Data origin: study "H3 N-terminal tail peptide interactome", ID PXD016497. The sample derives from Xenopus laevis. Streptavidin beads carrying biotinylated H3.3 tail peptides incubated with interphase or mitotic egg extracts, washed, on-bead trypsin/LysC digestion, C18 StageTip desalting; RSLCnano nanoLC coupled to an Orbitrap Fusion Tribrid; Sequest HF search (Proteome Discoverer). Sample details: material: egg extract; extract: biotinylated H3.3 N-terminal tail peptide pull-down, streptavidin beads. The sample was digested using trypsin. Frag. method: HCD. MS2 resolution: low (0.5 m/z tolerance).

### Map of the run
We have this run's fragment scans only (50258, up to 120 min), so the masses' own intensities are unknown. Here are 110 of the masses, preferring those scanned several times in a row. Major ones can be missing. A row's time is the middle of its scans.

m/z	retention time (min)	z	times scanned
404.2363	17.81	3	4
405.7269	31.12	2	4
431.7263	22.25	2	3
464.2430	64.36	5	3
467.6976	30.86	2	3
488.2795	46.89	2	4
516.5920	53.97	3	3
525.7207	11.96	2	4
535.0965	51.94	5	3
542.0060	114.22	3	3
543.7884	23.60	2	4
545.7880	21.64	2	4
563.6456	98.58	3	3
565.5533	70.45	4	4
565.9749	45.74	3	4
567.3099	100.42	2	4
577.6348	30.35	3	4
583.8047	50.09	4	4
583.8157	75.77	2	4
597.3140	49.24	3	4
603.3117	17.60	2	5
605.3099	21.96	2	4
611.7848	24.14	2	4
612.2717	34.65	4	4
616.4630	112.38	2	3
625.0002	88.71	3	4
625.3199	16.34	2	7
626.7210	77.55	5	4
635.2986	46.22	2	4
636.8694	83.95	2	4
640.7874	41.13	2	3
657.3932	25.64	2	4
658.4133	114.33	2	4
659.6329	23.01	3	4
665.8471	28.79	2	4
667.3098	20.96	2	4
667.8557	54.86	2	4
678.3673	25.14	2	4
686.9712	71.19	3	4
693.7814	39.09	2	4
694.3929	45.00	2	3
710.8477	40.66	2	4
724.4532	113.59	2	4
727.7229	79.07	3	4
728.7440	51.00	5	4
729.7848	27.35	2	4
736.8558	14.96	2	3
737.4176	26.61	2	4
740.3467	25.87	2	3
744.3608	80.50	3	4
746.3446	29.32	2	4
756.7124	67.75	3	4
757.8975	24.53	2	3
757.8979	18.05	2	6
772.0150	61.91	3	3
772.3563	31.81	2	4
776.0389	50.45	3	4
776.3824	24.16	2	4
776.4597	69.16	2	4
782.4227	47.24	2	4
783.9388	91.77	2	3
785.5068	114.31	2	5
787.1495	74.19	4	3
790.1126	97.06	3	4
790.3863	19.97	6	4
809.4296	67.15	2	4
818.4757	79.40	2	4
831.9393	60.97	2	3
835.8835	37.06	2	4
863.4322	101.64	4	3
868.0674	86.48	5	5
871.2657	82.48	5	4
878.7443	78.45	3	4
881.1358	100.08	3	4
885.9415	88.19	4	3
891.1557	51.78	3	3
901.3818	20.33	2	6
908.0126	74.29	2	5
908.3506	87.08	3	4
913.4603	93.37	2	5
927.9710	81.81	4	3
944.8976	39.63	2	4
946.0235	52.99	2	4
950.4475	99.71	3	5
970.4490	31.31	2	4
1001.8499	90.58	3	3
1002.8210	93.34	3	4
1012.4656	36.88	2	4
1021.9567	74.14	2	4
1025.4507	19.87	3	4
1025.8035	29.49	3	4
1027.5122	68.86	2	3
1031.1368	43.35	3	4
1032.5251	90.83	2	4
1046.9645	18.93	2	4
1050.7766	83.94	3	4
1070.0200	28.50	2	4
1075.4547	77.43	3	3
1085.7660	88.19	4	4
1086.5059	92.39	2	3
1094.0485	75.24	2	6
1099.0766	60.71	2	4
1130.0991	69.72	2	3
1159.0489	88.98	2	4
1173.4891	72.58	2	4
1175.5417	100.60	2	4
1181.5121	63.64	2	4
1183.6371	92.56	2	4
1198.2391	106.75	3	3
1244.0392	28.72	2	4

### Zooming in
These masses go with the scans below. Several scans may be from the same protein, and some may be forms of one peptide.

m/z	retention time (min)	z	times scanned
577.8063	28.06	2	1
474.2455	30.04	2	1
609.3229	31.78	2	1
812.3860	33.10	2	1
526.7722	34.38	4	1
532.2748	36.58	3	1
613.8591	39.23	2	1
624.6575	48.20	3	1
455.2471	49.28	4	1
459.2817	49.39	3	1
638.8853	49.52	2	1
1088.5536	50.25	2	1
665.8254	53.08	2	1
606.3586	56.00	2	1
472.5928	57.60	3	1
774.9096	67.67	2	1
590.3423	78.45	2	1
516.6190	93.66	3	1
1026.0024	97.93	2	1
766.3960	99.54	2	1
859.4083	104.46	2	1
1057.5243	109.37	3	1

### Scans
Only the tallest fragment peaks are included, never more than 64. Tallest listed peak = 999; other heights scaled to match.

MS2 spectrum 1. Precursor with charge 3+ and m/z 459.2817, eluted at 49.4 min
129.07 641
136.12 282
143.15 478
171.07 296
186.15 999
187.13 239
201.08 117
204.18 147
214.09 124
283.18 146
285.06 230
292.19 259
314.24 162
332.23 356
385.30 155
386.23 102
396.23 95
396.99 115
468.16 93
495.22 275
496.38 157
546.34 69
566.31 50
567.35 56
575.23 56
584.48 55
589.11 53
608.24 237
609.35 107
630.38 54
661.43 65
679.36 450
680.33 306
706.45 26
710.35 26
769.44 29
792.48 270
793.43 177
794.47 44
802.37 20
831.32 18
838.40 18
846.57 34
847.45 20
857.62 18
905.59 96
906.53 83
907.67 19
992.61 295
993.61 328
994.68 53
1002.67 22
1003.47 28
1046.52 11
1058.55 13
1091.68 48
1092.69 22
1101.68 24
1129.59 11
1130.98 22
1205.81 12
First choice: VANVSLLALYKGK
Confidence: high
Annotated peaks:
186.15  y2-H2O
129.07  y1-H2O
143.15  a2
679.36  y6
332.23  y3
171.07  b2
992.61  y9
136.12  Imm-Y
495.22  y4
792.48  y7
608.24  y5
285.06  b3
793.43  y7 13C
314.24  y3-H2O
204.18  y2
396.99  y7++
609.35  y5 13C
905.59  y8
546.34  y10++
567.35  b6-NH3
584.48  b6
566.31  b6-H2O
1091.68  y10
1092.69  y10 13C

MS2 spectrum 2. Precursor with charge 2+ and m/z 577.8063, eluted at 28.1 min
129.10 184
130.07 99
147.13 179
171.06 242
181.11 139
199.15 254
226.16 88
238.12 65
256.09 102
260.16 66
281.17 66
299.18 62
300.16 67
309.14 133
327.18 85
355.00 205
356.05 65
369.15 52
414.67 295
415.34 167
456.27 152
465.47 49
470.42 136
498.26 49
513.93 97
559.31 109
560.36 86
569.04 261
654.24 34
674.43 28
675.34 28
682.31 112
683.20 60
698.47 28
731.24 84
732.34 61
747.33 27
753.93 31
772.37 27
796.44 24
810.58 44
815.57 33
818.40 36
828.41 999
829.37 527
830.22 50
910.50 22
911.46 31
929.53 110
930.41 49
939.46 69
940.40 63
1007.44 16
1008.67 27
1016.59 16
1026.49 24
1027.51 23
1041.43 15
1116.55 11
First choice: AGPTPGDVEAIK
Confidence: high
Annotated peaks:
828.41  y8
829.37  y8 13C
414.67  y8++
569.04  precursor-H2O++
129.10  b2
147.13  y1
456.27  y9-H2O++
309.14  b4-H2O
929.53  y9
559.31  y5
513.93  y10++
226.16  b3
327.18  b4
260.16  y2
299.18  a4
930.41  y9 13C
465.47  y9++
810.58  y8-H2O
911.46  y9-H2O
674.43  y6
1026.49  y10
796.44  a9

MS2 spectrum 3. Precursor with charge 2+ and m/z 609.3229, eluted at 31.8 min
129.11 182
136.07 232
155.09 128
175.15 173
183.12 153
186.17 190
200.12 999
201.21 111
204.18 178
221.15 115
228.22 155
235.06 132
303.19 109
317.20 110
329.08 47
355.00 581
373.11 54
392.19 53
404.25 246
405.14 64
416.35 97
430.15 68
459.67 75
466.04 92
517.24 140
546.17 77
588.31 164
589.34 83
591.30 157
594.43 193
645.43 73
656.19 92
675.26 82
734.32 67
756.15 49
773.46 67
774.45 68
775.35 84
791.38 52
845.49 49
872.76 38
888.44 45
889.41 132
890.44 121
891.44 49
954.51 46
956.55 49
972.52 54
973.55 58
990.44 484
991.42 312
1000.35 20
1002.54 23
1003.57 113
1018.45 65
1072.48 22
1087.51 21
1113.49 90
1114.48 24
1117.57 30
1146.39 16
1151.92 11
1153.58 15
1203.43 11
First choice: NITDEQTVLGK
Confidence: high
Annotated peaks:
200.12  a2
990.44  y9
991.42  y9 13C
186.17  y2-H2O
129.11  y1-H2O
204.18  y2
228.22  b2
517.24  y5
889.41  y8
317.20  y3
416.35  y4
645.43  y6
774.45  y7
973.55  y9-NH3
972.52  y9-H2O
329.08  b3

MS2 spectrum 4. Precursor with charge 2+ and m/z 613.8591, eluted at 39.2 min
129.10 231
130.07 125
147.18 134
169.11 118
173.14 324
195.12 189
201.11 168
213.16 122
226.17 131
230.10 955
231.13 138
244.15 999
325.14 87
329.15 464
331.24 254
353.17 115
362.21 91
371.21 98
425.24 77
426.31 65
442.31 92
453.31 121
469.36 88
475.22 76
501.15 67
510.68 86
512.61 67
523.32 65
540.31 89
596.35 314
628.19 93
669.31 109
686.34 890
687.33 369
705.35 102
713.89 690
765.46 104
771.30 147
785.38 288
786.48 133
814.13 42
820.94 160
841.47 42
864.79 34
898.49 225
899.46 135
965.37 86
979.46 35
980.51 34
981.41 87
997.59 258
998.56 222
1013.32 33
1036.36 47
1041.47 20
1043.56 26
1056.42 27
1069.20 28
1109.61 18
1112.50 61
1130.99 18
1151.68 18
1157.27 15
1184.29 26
First choice: TQVLVPNIQSK
Confidence: high
Annotated peaks:
230.10  b2
686.34  y6
329.15  b3
687.33  y6 13C
785.38  y7
997.59  y9
129.10  y1-H2O
898.49  y8
899.46  y8 13C
147.18  y1
786.48  y7 13C
669.31  y6-NH3
442.31  b4
362.21  y3
425.24  b4-NH3
475.22  y4
523.32  b5-H2O
979.46  y9-H2O

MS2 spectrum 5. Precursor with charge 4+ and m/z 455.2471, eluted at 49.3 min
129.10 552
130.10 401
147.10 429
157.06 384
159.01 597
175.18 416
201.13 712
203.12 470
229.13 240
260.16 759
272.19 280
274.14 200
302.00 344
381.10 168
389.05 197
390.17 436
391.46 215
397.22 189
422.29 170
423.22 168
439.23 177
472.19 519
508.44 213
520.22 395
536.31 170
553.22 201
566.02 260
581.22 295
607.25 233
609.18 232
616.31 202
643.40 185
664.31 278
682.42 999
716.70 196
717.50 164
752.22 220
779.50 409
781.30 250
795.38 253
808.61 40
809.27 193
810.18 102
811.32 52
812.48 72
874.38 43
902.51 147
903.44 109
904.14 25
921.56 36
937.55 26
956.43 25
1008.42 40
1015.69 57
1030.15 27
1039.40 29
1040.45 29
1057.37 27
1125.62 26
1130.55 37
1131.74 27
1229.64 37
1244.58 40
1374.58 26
First choice: ISDADWDIIHRVHLK
Confidence: high
Annotated peaks:
260.16  y2
201.13  b2
159.01  Imm-W
129.10  y1-H2O
147.10  y1
520.22  b13+++
302.00  y7+++
566.02  y9++
752.22  y12++
508.44  y8++
716.70  y11++
809.27  y13++
397.22  y3
902.51  y7
903.44  y7 13C
1015.69  y8
1130.55  y9
1131.74  y9 13C

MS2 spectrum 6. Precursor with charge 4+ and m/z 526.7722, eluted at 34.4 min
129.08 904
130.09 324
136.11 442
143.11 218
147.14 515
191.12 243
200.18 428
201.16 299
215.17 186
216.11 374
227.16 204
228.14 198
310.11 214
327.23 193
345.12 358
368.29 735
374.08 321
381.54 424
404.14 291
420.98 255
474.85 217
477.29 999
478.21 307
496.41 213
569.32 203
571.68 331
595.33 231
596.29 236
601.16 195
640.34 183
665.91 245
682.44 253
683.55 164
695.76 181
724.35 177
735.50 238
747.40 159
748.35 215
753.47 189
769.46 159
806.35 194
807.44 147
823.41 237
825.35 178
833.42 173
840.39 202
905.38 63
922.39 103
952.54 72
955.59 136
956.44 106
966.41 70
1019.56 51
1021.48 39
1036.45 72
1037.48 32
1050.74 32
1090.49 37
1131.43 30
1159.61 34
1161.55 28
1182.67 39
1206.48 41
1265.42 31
First choice: VEEHTVQVNLDAEALHTAK
Confidence: high
Annotated peaks:
477.29  b4-H2O
129.08  y1-H2O
147.14  y1
200.18  y2-H2O
478.21  b4-H2O 13C
420.98  y8++
823.41  b7
596.29  b5
569.32  y5
840.39  y8
806.35  b7-NH3
640.34  y6
825.35  b15++
769.46  y7
955.59  y9
956.44  y9 13C
922.39  b8
1036.45  b9
905.38  b8-NH3
1019.56  b9-NH3
1182.67  y11
1037.48  b9 13C

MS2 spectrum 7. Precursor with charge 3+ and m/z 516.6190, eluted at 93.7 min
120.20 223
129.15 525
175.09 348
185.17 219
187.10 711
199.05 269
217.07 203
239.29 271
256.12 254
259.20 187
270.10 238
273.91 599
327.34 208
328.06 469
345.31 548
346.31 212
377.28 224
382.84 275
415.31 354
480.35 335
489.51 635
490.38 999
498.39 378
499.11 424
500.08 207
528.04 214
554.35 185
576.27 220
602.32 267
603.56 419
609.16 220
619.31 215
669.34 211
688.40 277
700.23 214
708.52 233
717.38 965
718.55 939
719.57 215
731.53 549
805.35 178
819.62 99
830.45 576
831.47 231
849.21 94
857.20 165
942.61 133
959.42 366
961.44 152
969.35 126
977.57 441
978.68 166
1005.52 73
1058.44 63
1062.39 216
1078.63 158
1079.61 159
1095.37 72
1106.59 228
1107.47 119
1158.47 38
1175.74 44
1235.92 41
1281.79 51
First choice: GTDVPTFINILTTR
Confidence: high
Annotated peaks:
490.38  y4
717.38  y6
489.51  y8++
273.91  b3
830.45  y7
977.57  y8
603.56  y5
175.09  y1
256.12  b3-H2O
377.28  y3
120.20  Imm-F
700.23  b7-H2O or y6-NH3
259.20  y2-NH3
978.68  y8 13C
1078.63  y9
1058.44  b10
1175.74  y10
1158.47  y10-NH3

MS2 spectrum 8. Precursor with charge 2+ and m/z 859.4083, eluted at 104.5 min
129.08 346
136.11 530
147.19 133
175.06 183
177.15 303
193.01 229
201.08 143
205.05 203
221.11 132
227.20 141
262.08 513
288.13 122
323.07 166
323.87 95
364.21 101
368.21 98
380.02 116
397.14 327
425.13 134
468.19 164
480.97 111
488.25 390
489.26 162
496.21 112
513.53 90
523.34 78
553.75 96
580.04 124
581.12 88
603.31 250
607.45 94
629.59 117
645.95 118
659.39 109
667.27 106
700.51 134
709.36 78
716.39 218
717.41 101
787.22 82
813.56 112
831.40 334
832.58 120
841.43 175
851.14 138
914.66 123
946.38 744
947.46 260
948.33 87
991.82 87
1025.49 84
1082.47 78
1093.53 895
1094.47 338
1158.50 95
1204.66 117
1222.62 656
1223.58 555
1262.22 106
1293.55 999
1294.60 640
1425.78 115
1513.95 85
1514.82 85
First choice: GFGYAEFDDLDSLLR
Confidence: high
Annotated peaks:
1293.55  y11
1093.53  y9
946.38  y8
1222.62  y10
1294.60  y11 13C
1223.58  y10 13C
136.11  Imm-Y
262.08  b3
488.25  y4
1094.47  y9 13C
831.40  y7
397.14  a4
177.15  a2
947.46  y8 13C
603.31  y5
716.39  y6
205.05  b2
175.06  y1
468.19  a5
489.26  y4 13C
425.13  b4
288.13  y2
832.58  y7 13C
496.21  b5
717.41  y6 13C

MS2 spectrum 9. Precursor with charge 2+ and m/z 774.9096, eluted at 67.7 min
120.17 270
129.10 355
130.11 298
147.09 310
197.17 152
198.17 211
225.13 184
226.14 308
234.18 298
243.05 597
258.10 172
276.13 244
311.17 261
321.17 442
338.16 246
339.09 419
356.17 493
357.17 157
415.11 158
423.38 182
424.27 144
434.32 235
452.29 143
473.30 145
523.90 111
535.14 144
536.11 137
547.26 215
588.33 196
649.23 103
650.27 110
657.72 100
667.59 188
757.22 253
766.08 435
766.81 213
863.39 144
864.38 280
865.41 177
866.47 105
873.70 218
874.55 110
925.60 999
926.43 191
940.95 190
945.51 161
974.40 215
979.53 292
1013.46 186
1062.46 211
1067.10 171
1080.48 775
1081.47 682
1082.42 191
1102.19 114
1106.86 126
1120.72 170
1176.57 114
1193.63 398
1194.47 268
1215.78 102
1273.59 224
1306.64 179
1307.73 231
First choice: QNLLTDSETLLSSK
Confidence: high
Annotated peaks:
1080.48  y10
243.05  b2
356.17  b3
321.17  y3
766.08  precursor-H2O++
339.09  b3-NH3
1193.63  y11
129.10  y1-H2O
147.09  y1
226.14  b2-NH3
234.18  y2
979.53  y9
864.38  y8
1194.47  y11 13C
338.16  b3-H2O
434.32  y4
547.26  y5
225.13  b2-H2O
1306.64  y12
865.41  y8 13C
357.17  b3 13C
452.29  b4-NH3
1176.57  y11-NH3

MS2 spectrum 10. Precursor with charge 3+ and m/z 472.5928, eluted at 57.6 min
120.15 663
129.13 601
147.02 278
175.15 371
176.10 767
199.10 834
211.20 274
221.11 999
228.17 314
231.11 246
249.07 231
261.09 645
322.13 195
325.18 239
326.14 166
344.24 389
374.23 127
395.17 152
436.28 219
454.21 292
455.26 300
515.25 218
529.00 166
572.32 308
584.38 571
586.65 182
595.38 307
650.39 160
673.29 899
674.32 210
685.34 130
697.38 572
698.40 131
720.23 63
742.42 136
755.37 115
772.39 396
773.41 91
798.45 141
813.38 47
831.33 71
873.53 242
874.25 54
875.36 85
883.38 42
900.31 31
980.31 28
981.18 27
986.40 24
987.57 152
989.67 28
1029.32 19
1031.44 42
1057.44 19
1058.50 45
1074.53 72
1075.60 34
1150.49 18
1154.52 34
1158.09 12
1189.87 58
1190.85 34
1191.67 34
First choice: LLDSNTVTHLFR
Confidence: high
Annotated peaks:
673.29  y5
199.10  a2
120.15  Imm-F
772.39  y6
175.15  y1
572.32  y4
595.38  y10++
873.53  y7
325.18  b3-NH3
515.25  a5
674.32  y5 13C
322.13  y2
529.00  y9-H2O++
987.57  y8
755.37  y6-NH3
773.41  y6 13C
1074.53  y9
1075.60  y9 13C

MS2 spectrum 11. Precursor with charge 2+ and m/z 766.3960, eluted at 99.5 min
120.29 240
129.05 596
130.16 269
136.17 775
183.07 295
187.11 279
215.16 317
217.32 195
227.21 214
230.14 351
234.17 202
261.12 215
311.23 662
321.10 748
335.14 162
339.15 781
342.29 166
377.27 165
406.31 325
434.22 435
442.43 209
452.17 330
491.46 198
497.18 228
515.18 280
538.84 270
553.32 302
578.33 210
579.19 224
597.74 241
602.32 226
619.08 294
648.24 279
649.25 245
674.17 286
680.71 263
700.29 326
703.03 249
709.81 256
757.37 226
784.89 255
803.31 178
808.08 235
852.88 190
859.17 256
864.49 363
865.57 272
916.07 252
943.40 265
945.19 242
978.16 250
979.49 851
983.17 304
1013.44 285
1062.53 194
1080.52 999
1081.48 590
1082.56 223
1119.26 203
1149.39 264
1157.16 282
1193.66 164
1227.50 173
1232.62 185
Relative to scan 9, the neutral mass is about 17.03 Da lighter. Recurring here: scan 9's y2, y4, y8, y9, y10 and y11. Shifted by that mass: that scan's b3 to 339.15.
First choice: [Gln->pyro-Glu]-QNLLTDSETLLSSK
Confidence: high
Annotated peaks:
1080.52  y10
979.49  y9
339.15  b3
321.10  y3 or b3-H2O
311.23  a3
129.05  y1-H2O
1081.48  y10 13C
434.22  y4
864.49  y8
452.17  b4
553.32  b5
648.24  y6
757.37  precursor-H2O++
234.17  y2
1062.53  y10-H2O
1193.66  y11

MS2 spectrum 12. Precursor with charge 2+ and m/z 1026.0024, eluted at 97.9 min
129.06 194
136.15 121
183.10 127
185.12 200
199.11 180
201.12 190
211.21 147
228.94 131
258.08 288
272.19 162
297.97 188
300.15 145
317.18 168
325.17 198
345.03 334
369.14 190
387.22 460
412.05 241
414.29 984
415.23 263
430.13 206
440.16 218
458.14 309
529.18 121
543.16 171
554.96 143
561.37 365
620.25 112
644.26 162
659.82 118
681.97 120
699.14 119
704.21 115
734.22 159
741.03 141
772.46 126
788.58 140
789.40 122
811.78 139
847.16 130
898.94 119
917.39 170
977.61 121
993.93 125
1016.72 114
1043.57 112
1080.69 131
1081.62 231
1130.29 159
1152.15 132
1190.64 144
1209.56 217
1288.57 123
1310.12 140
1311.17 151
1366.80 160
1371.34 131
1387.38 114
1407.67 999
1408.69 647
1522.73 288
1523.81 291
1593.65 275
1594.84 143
First choice: AADSLADPTEYENLFPGLK
Confidence: high
Annotated peaks:
1407.67  y12
414.29  y4
1408.69  y12 13C
561.37  y5
345.03  b4
458.14  b5
1523.81  y13 13C
258.08  b3
1522.73  y13
1593.65  y14
415.23  y4 13C
440.16  b5-H2O
1209.56  y10
430.13  a5
129.06  y1-H2O
917.39  y8
317.18  y3
644.26  b7
300.15  y3-NH3
1594.84  y14 13C
788.58  y7 or y14-H2O++
529.18  b6
136.15  Imm-Y

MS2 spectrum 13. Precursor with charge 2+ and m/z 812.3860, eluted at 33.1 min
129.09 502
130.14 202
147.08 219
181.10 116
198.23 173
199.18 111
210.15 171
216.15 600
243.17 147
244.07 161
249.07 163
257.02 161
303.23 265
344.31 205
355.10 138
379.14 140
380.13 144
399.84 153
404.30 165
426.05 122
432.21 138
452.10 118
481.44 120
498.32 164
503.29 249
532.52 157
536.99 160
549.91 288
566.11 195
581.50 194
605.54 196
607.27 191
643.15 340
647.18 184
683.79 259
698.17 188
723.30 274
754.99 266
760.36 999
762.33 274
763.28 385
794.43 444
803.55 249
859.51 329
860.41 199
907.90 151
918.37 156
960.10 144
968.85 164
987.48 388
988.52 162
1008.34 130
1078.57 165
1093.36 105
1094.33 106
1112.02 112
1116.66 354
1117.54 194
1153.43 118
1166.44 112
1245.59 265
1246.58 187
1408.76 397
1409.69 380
First choice: SQYEEQVGSLAEQR
Confidence: high
Annotated peaks:
760.36  y7
216.15  b2
1408.76  y12
987.48  y9
1409.69  y12 13C
1116.66  y10
859.51  y8
303.23  y2
1245.59  y11
503.29  y4
803.55  precursor-H2O++
860.41  y8 13C
1117.54  y10 13C
1246.58  y11 13C
198.23  b2-H2O
988.52  y9 13C
379.14  b3
432.21  y3
1008.34  b9

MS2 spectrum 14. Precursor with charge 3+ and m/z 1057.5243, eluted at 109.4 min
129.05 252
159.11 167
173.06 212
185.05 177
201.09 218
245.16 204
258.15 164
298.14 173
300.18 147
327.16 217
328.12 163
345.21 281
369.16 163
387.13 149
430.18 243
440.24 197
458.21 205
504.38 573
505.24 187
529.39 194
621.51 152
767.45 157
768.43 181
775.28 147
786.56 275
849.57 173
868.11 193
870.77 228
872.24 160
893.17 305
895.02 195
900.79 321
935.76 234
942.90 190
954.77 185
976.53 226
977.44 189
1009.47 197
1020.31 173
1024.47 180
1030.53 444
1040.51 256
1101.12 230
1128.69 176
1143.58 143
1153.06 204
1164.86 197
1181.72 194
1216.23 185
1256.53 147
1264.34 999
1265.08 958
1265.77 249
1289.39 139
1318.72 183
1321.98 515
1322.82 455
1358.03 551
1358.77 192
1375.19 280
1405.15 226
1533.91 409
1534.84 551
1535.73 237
Compared with scan 12, this peptide measures about 1119.56 Da heavier. The peaks in common include scan 12's b3, b4, b5 and b6. Shifted by that mass: scan 12's y4 to 1533.91 (y14 here).
First choice: AADSLADPTEYENLFPGLKEAYAAEPFLK
Confidence: fairly high
Annotated peaks:
1264.34  y22++
504.38  y4
1321.98  y23++
1533.91  y14
345.21  b4
327.16  b4-H2O
458.21  b5
1009.47  y9
440.24  b5-H2O
529.39  b6
868.11  b16++
505.24  y4 13C
954.77  y17++
258.15  b3
767.45  y14++
775.28  y7

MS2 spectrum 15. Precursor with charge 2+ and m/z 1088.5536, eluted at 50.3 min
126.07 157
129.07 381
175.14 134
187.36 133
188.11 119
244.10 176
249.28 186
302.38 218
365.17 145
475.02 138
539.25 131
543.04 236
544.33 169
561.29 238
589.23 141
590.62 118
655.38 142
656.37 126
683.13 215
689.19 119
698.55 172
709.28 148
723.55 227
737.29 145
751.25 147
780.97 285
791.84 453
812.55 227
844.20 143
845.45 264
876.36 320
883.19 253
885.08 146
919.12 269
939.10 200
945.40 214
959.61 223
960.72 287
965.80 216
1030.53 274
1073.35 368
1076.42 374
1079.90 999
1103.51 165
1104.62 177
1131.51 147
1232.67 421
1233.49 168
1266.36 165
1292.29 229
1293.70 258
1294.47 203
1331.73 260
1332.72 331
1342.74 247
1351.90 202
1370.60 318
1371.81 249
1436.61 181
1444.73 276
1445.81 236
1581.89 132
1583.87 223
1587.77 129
First choice: GSLSSYHLVENLSTVNTAQR
Confidence: high
Annotated peaks:
1079.90  precursor-H2O++
791.84  y14++
1232.67  y11
1073.35  b10
876.36  y8
1370.60  b13-NH3
1444.73  y13
845.45  b8
1331.73  y12
1445.81  y13 13C
1233.49  y11 13C
1103.51  y10
589.23  y5
175.14  y1
1581.89  y14
1587.77  b15

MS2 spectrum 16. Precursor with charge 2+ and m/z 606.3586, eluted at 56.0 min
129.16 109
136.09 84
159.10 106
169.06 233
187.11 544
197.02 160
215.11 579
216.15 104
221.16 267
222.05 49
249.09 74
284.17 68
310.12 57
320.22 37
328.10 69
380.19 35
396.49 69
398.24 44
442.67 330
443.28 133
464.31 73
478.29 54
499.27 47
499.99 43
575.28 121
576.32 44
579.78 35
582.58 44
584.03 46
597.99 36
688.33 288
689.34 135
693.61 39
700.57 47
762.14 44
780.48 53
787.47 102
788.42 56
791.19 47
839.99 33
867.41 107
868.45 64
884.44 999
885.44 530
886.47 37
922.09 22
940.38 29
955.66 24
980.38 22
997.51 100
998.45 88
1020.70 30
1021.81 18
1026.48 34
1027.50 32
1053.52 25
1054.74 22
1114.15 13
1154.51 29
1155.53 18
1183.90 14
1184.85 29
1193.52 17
First choice: TLLPVLNTNAR
Confidence: high
Annotated peaks:
884.44  y8
215.11  b2
187.11  a2
885.44  y8 13C
442.67  y8++
688.33  y6
197.02  b2-H2O
689.34  y6 13C
575.28  y5
867.41  y8-NH3
787.47  y7
997.51  y9
328.10  b3
868.45  y8-NH3 13C
310.12  b3-H2O
788.42  y7 13C
499.27  y9++
576.32  y5 13C

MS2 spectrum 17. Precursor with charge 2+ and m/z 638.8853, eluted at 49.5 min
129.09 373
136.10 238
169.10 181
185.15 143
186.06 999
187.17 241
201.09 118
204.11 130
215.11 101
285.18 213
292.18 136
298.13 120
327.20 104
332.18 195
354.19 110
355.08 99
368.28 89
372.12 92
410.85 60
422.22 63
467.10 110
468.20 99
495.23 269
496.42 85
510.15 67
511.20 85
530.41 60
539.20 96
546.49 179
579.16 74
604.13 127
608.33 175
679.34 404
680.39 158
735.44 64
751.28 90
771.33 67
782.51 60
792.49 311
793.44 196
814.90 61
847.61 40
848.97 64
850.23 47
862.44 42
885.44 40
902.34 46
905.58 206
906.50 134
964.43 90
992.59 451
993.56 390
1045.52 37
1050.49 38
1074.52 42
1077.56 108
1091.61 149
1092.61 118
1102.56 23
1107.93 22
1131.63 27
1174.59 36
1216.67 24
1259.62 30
Relative to scan 1, this peptide measures about 99.07 Da lighter. Shared peaks include scan 1's y4, y5, y6, y7, y8, y9, y10 and y10++. Moved by the same mass: that scan's b3 to 186.06 (b2 here).
First choice: ANVSLLALYKGK
Confidence: high
Annotated peaks:
186.06  b2
992.59  y9
679.34  y6
129.09  y1-H2O
792.49  y7
495.23  y4
136.10  Imm-Y
285.18  b3
905.58  y8
793.44  y7 13C
332.18  y3
169.10  b2-NH3
546.49  y10++
608.33  y5
680.39  y6 13C
1091.61  y10
906.50  y8 13C
204.11  y2
1092.61  y10 13C
467.10  b5-H2O
354.19  b4-H2O
372.12  b4
496.42  y4 13C
782.51  b8
1045.52  a10
1102.56  a11

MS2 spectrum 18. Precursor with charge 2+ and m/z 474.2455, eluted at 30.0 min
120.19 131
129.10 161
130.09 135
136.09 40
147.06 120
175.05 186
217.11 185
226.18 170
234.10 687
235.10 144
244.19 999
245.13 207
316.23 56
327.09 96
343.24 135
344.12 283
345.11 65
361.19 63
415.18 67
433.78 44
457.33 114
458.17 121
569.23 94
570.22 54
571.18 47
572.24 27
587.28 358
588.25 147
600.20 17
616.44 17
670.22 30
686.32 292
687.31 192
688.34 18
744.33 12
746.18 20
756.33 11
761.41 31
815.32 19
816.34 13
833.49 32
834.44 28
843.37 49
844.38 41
First choice: NFVEDVPK
Confidence: high
Annotated peaks:
244.19  y2
234.10  a2
587.28  y5
686.32  y6
344.12  b3-NH3
226.18  y2-H2O
129.10  y1-H2O
343.24  y3
120.19  Imm-F
458.17  y4
147.06  y1
569.23  y5-H2O
361.19  b3
833.49  y7

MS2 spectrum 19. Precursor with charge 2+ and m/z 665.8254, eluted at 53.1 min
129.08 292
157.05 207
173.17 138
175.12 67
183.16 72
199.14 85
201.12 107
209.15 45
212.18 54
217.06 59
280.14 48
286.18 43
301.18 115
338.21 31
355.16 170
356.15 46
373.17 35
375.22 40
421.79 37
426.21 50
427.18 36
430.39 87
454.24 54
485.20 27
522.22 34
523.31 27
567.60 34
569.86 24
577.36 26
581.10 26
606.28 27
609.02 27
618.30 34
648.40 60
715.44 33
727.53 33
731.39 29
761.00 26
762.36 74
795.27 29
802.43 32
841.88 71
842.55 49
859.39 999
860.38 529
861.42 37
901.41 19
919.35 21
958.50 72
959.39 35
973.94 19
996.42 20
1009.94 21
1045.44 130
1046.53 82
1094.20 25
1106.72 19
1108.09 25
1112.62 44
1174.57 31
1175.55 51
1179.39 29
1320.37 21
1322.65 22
First choice: GVESVPNYFYR
Confidence: high
Annotated peaks:
859.39  y6
860.38  y6 13C
129.08  a2
157.05  b2
355.16  b4-H2O
1045.44  y8
430.39  y6++
1046.53  y8 13C
762.36  y5
958.50  y7
175.12  y1
648.40  y4
454.24  b5-H2O
286.18  b3
373.17  b4
959.39  y7 13C
338.21  y2
1174.57  y9
485.20  y3

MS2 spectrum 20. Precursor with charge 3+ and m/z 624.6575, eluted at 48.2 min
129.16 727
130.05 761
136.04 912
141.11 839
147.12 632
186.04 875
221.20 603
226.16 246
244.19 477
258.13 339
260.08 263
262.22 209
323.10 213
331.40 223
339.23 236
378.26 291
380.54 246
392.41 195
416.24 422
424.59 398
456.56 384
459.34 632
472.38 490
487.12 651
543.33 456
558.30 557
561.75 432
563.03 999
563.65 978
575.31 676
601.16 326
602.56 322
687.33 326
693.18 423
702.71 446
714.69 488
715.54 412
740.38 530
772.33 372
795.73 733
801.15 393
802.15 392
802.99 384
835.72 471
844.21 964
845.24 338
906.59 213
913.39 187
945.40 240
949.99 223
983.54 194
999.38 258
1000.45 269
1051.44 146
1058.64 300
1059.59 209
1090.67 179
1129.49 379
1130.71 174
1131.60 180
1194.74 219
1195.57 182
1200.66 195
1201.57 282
First choice: ANPGFNAAADAANLDKAIK
Confidence: high
Annotated peaks:
563.03  y17+++
844.21  y17++
186.04  b2
795.73  y16++
129.16  y1-H2O
487.12  b5
147.12  y1
459.34  y4
472.38  y9++
693.18  y14++
1129.49  y11
687.33  y6
1058.64  y10
1000.45  b11
260.08  y2
331.40  y3
323.10  b4-NH3
1059.59  y10 13C
1200.66  y12

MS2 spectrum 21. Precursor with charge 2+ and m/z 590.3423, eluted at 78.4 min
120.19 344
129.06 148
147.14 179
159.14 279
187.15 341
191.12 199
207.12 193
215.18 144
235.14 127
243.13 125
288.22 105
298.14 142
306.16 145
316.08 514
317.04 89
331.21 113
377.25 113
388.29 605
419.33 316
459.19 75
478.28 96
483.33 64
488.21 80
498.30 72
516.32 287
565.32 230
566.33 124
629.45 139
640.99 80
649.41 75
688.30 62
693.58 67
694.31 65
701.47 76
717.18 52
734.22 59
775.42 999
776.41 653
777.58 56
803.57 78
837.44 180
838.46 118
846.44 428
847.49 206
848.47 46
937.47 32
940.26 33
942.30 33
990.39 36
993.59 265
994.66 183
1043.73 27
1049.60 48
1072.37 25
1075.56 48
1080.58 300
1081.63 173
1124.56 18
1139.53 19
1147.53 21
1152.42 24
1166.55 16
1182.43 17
First choice: VSFAPISFAIK
Confidence: high
Annotated peaks:
775.42  y7
776.41  y7 13C
388.29  y7++
316.08  b3-H2O
846.44  y8
120.19  Imm-F
187.15  b2
1080.58  y10
159.14  a2
993.59  y9
565.32  y5
847.49  y8 13C
994.66  y9 13C
147.14  y1
1081.63  y10 13C
129.06  y1-H2O
306.16  a3
243.13  y2-NH3
331.21  y3
377.25  a4
478.28  y4

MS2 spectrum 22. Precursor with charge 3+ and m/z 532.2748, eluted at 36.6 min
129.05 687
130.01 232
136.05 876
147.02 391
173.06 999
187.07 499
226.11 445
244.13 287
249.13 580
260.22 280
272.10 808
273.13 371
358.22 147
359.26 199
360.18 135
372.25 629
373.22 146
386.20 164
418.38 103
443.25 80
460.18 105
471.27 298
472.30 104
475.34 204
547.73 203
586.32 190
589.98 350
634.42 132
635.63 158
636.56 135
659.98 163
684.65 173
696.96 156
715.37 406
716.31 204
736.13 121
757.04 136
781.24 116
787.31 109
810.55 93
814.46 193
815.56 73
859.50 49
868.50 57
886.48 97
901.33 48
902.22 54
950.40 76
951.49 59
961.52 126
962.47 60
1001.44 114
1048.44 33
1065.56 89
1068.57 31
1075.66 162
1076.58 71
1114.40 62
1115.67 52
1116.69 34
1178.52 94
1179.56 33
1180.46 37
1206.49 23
First choice: YINENFVEDVPKK
Confidence: high
Annotated peaks:
136.05  Imm-Y
272.10  y7+++
129.05  y1-H2O
372.25  y3
249.13  a2
715.37  y6
147.02  y1
471.27  y4
359.26  y9+++
814.46  y7
586.32  y5
659.98  y11++
1075.66  y9
358.22  y6++
373.22  y3 13C
961.52  y8
781.24  b6
472.30  y4 13C
815.56  y7 13C
1076.58  y9 13C
962.47  y8 13C
1206.49  b10-NH3

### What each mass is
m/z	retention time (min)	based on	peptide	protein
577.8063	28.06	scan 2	AGPTPGDVEAIK	snrpa1.S
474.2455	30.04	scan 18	NFVEDVPK	alox12b.S
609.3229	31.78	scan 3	NITDEQTVLGK	Uncharacterized protein LOC108707872 (A0A8J0UC80)
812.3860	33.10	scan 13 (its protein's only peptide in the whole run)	SQYEEQVGSLAEQR	mrps26.L (rests on one peptide)
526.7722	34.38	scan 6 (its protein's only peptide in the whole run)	VEEHTVQVNLDAEALHTAK	krt18-a (or a close relative) (rests on one peptide)
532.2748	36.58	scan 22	YINENFVEDVPKK	alox12b.S
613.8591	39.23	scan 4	TQVLVPNIQSK	Uncharacterized protein LOC108707872 (A0A8J0UC80)
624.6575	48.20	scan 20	ANPGFNAAADAANLDKAIK	anxa1.L
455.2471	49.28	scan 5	ISDADWDIIHRVHLK	hsd17b4.L
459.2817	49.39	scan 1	VANVSLLALYKGK	rps23.S
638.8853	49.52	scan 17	ANVSLLALYKGK	rps23.S
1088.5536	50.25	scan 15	GSLSSYHLVENLSTVNTAQR	Uncharacterized protein LOC108707872 (A0A8J0UC80)
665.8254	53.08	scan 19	GVESVPNYFYR	a variant or close relative of alox12b.S
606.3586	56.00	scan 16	TLLPVLNTNAR	Uncharacterized protein LOC108707872 (A0A8J0UC80)
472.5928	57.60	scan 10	LLDSNTVTHLFR	psma6.L
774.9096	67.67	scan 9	QNLLTDSETLLSSK	Uncharacterized protein LOC108707872 (A0A8J0UC80)
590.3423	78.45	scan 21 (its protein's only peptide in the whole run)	VSFAPISFAIK	sfswap.S (rests on one peptide)
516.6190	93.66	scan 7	GTDVPTFINILTTR	anxa1.L
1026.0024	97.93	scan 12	AADSLADPTEYENLFPGLK	copb2.L
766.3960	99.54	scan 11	[Gln->pyro-Glu]-QNLLTDSETLLSSK	Uncharacterized protein LOC108707872 (A0A8J0UC80)
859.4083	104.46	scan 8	GFGYAEFDDLDSLLR	eif4b.S
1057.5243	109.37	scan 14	AADSLADPTEYENLFPGLKEAYAAEPFLK	copb2.L

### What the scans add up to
- Scans 1 and 17: 2 peptides of Small ribosomal subunit protein uS12 (rps23.S, Q6AZL9). These scans cover residues 125-137 of its 143 residues.
- Scans 3, 4, 9, 11, 15 and 16: 5 peptides of Uncharacterized protein LOC108707872 (LOC108707872, A0A8J0UC80). These scans cover residues 907-917, 1349-1368, 1830-1843, 2276-2286 and 2320-2330 of its 4909 residues.
- Scans 7 and 20: 2 peptides of Annexin (anxa1.L, A0A8J0TTD3). These scans cover residues 48-66 and 225-238 of its 358 residues.
- Scans 12 and 14: 2 peptides of Coatomer subunit beta' (copb2.L, A0A8J0V9C2). These scans cover residues 784-812 of its 920 residues.
- Scans 18, 19 and 22: 3 peptides of Arachidonate 12-lipoxygenase, 12R type S homeolog (alox12b.S, Q5FWK8) or of its close relatives.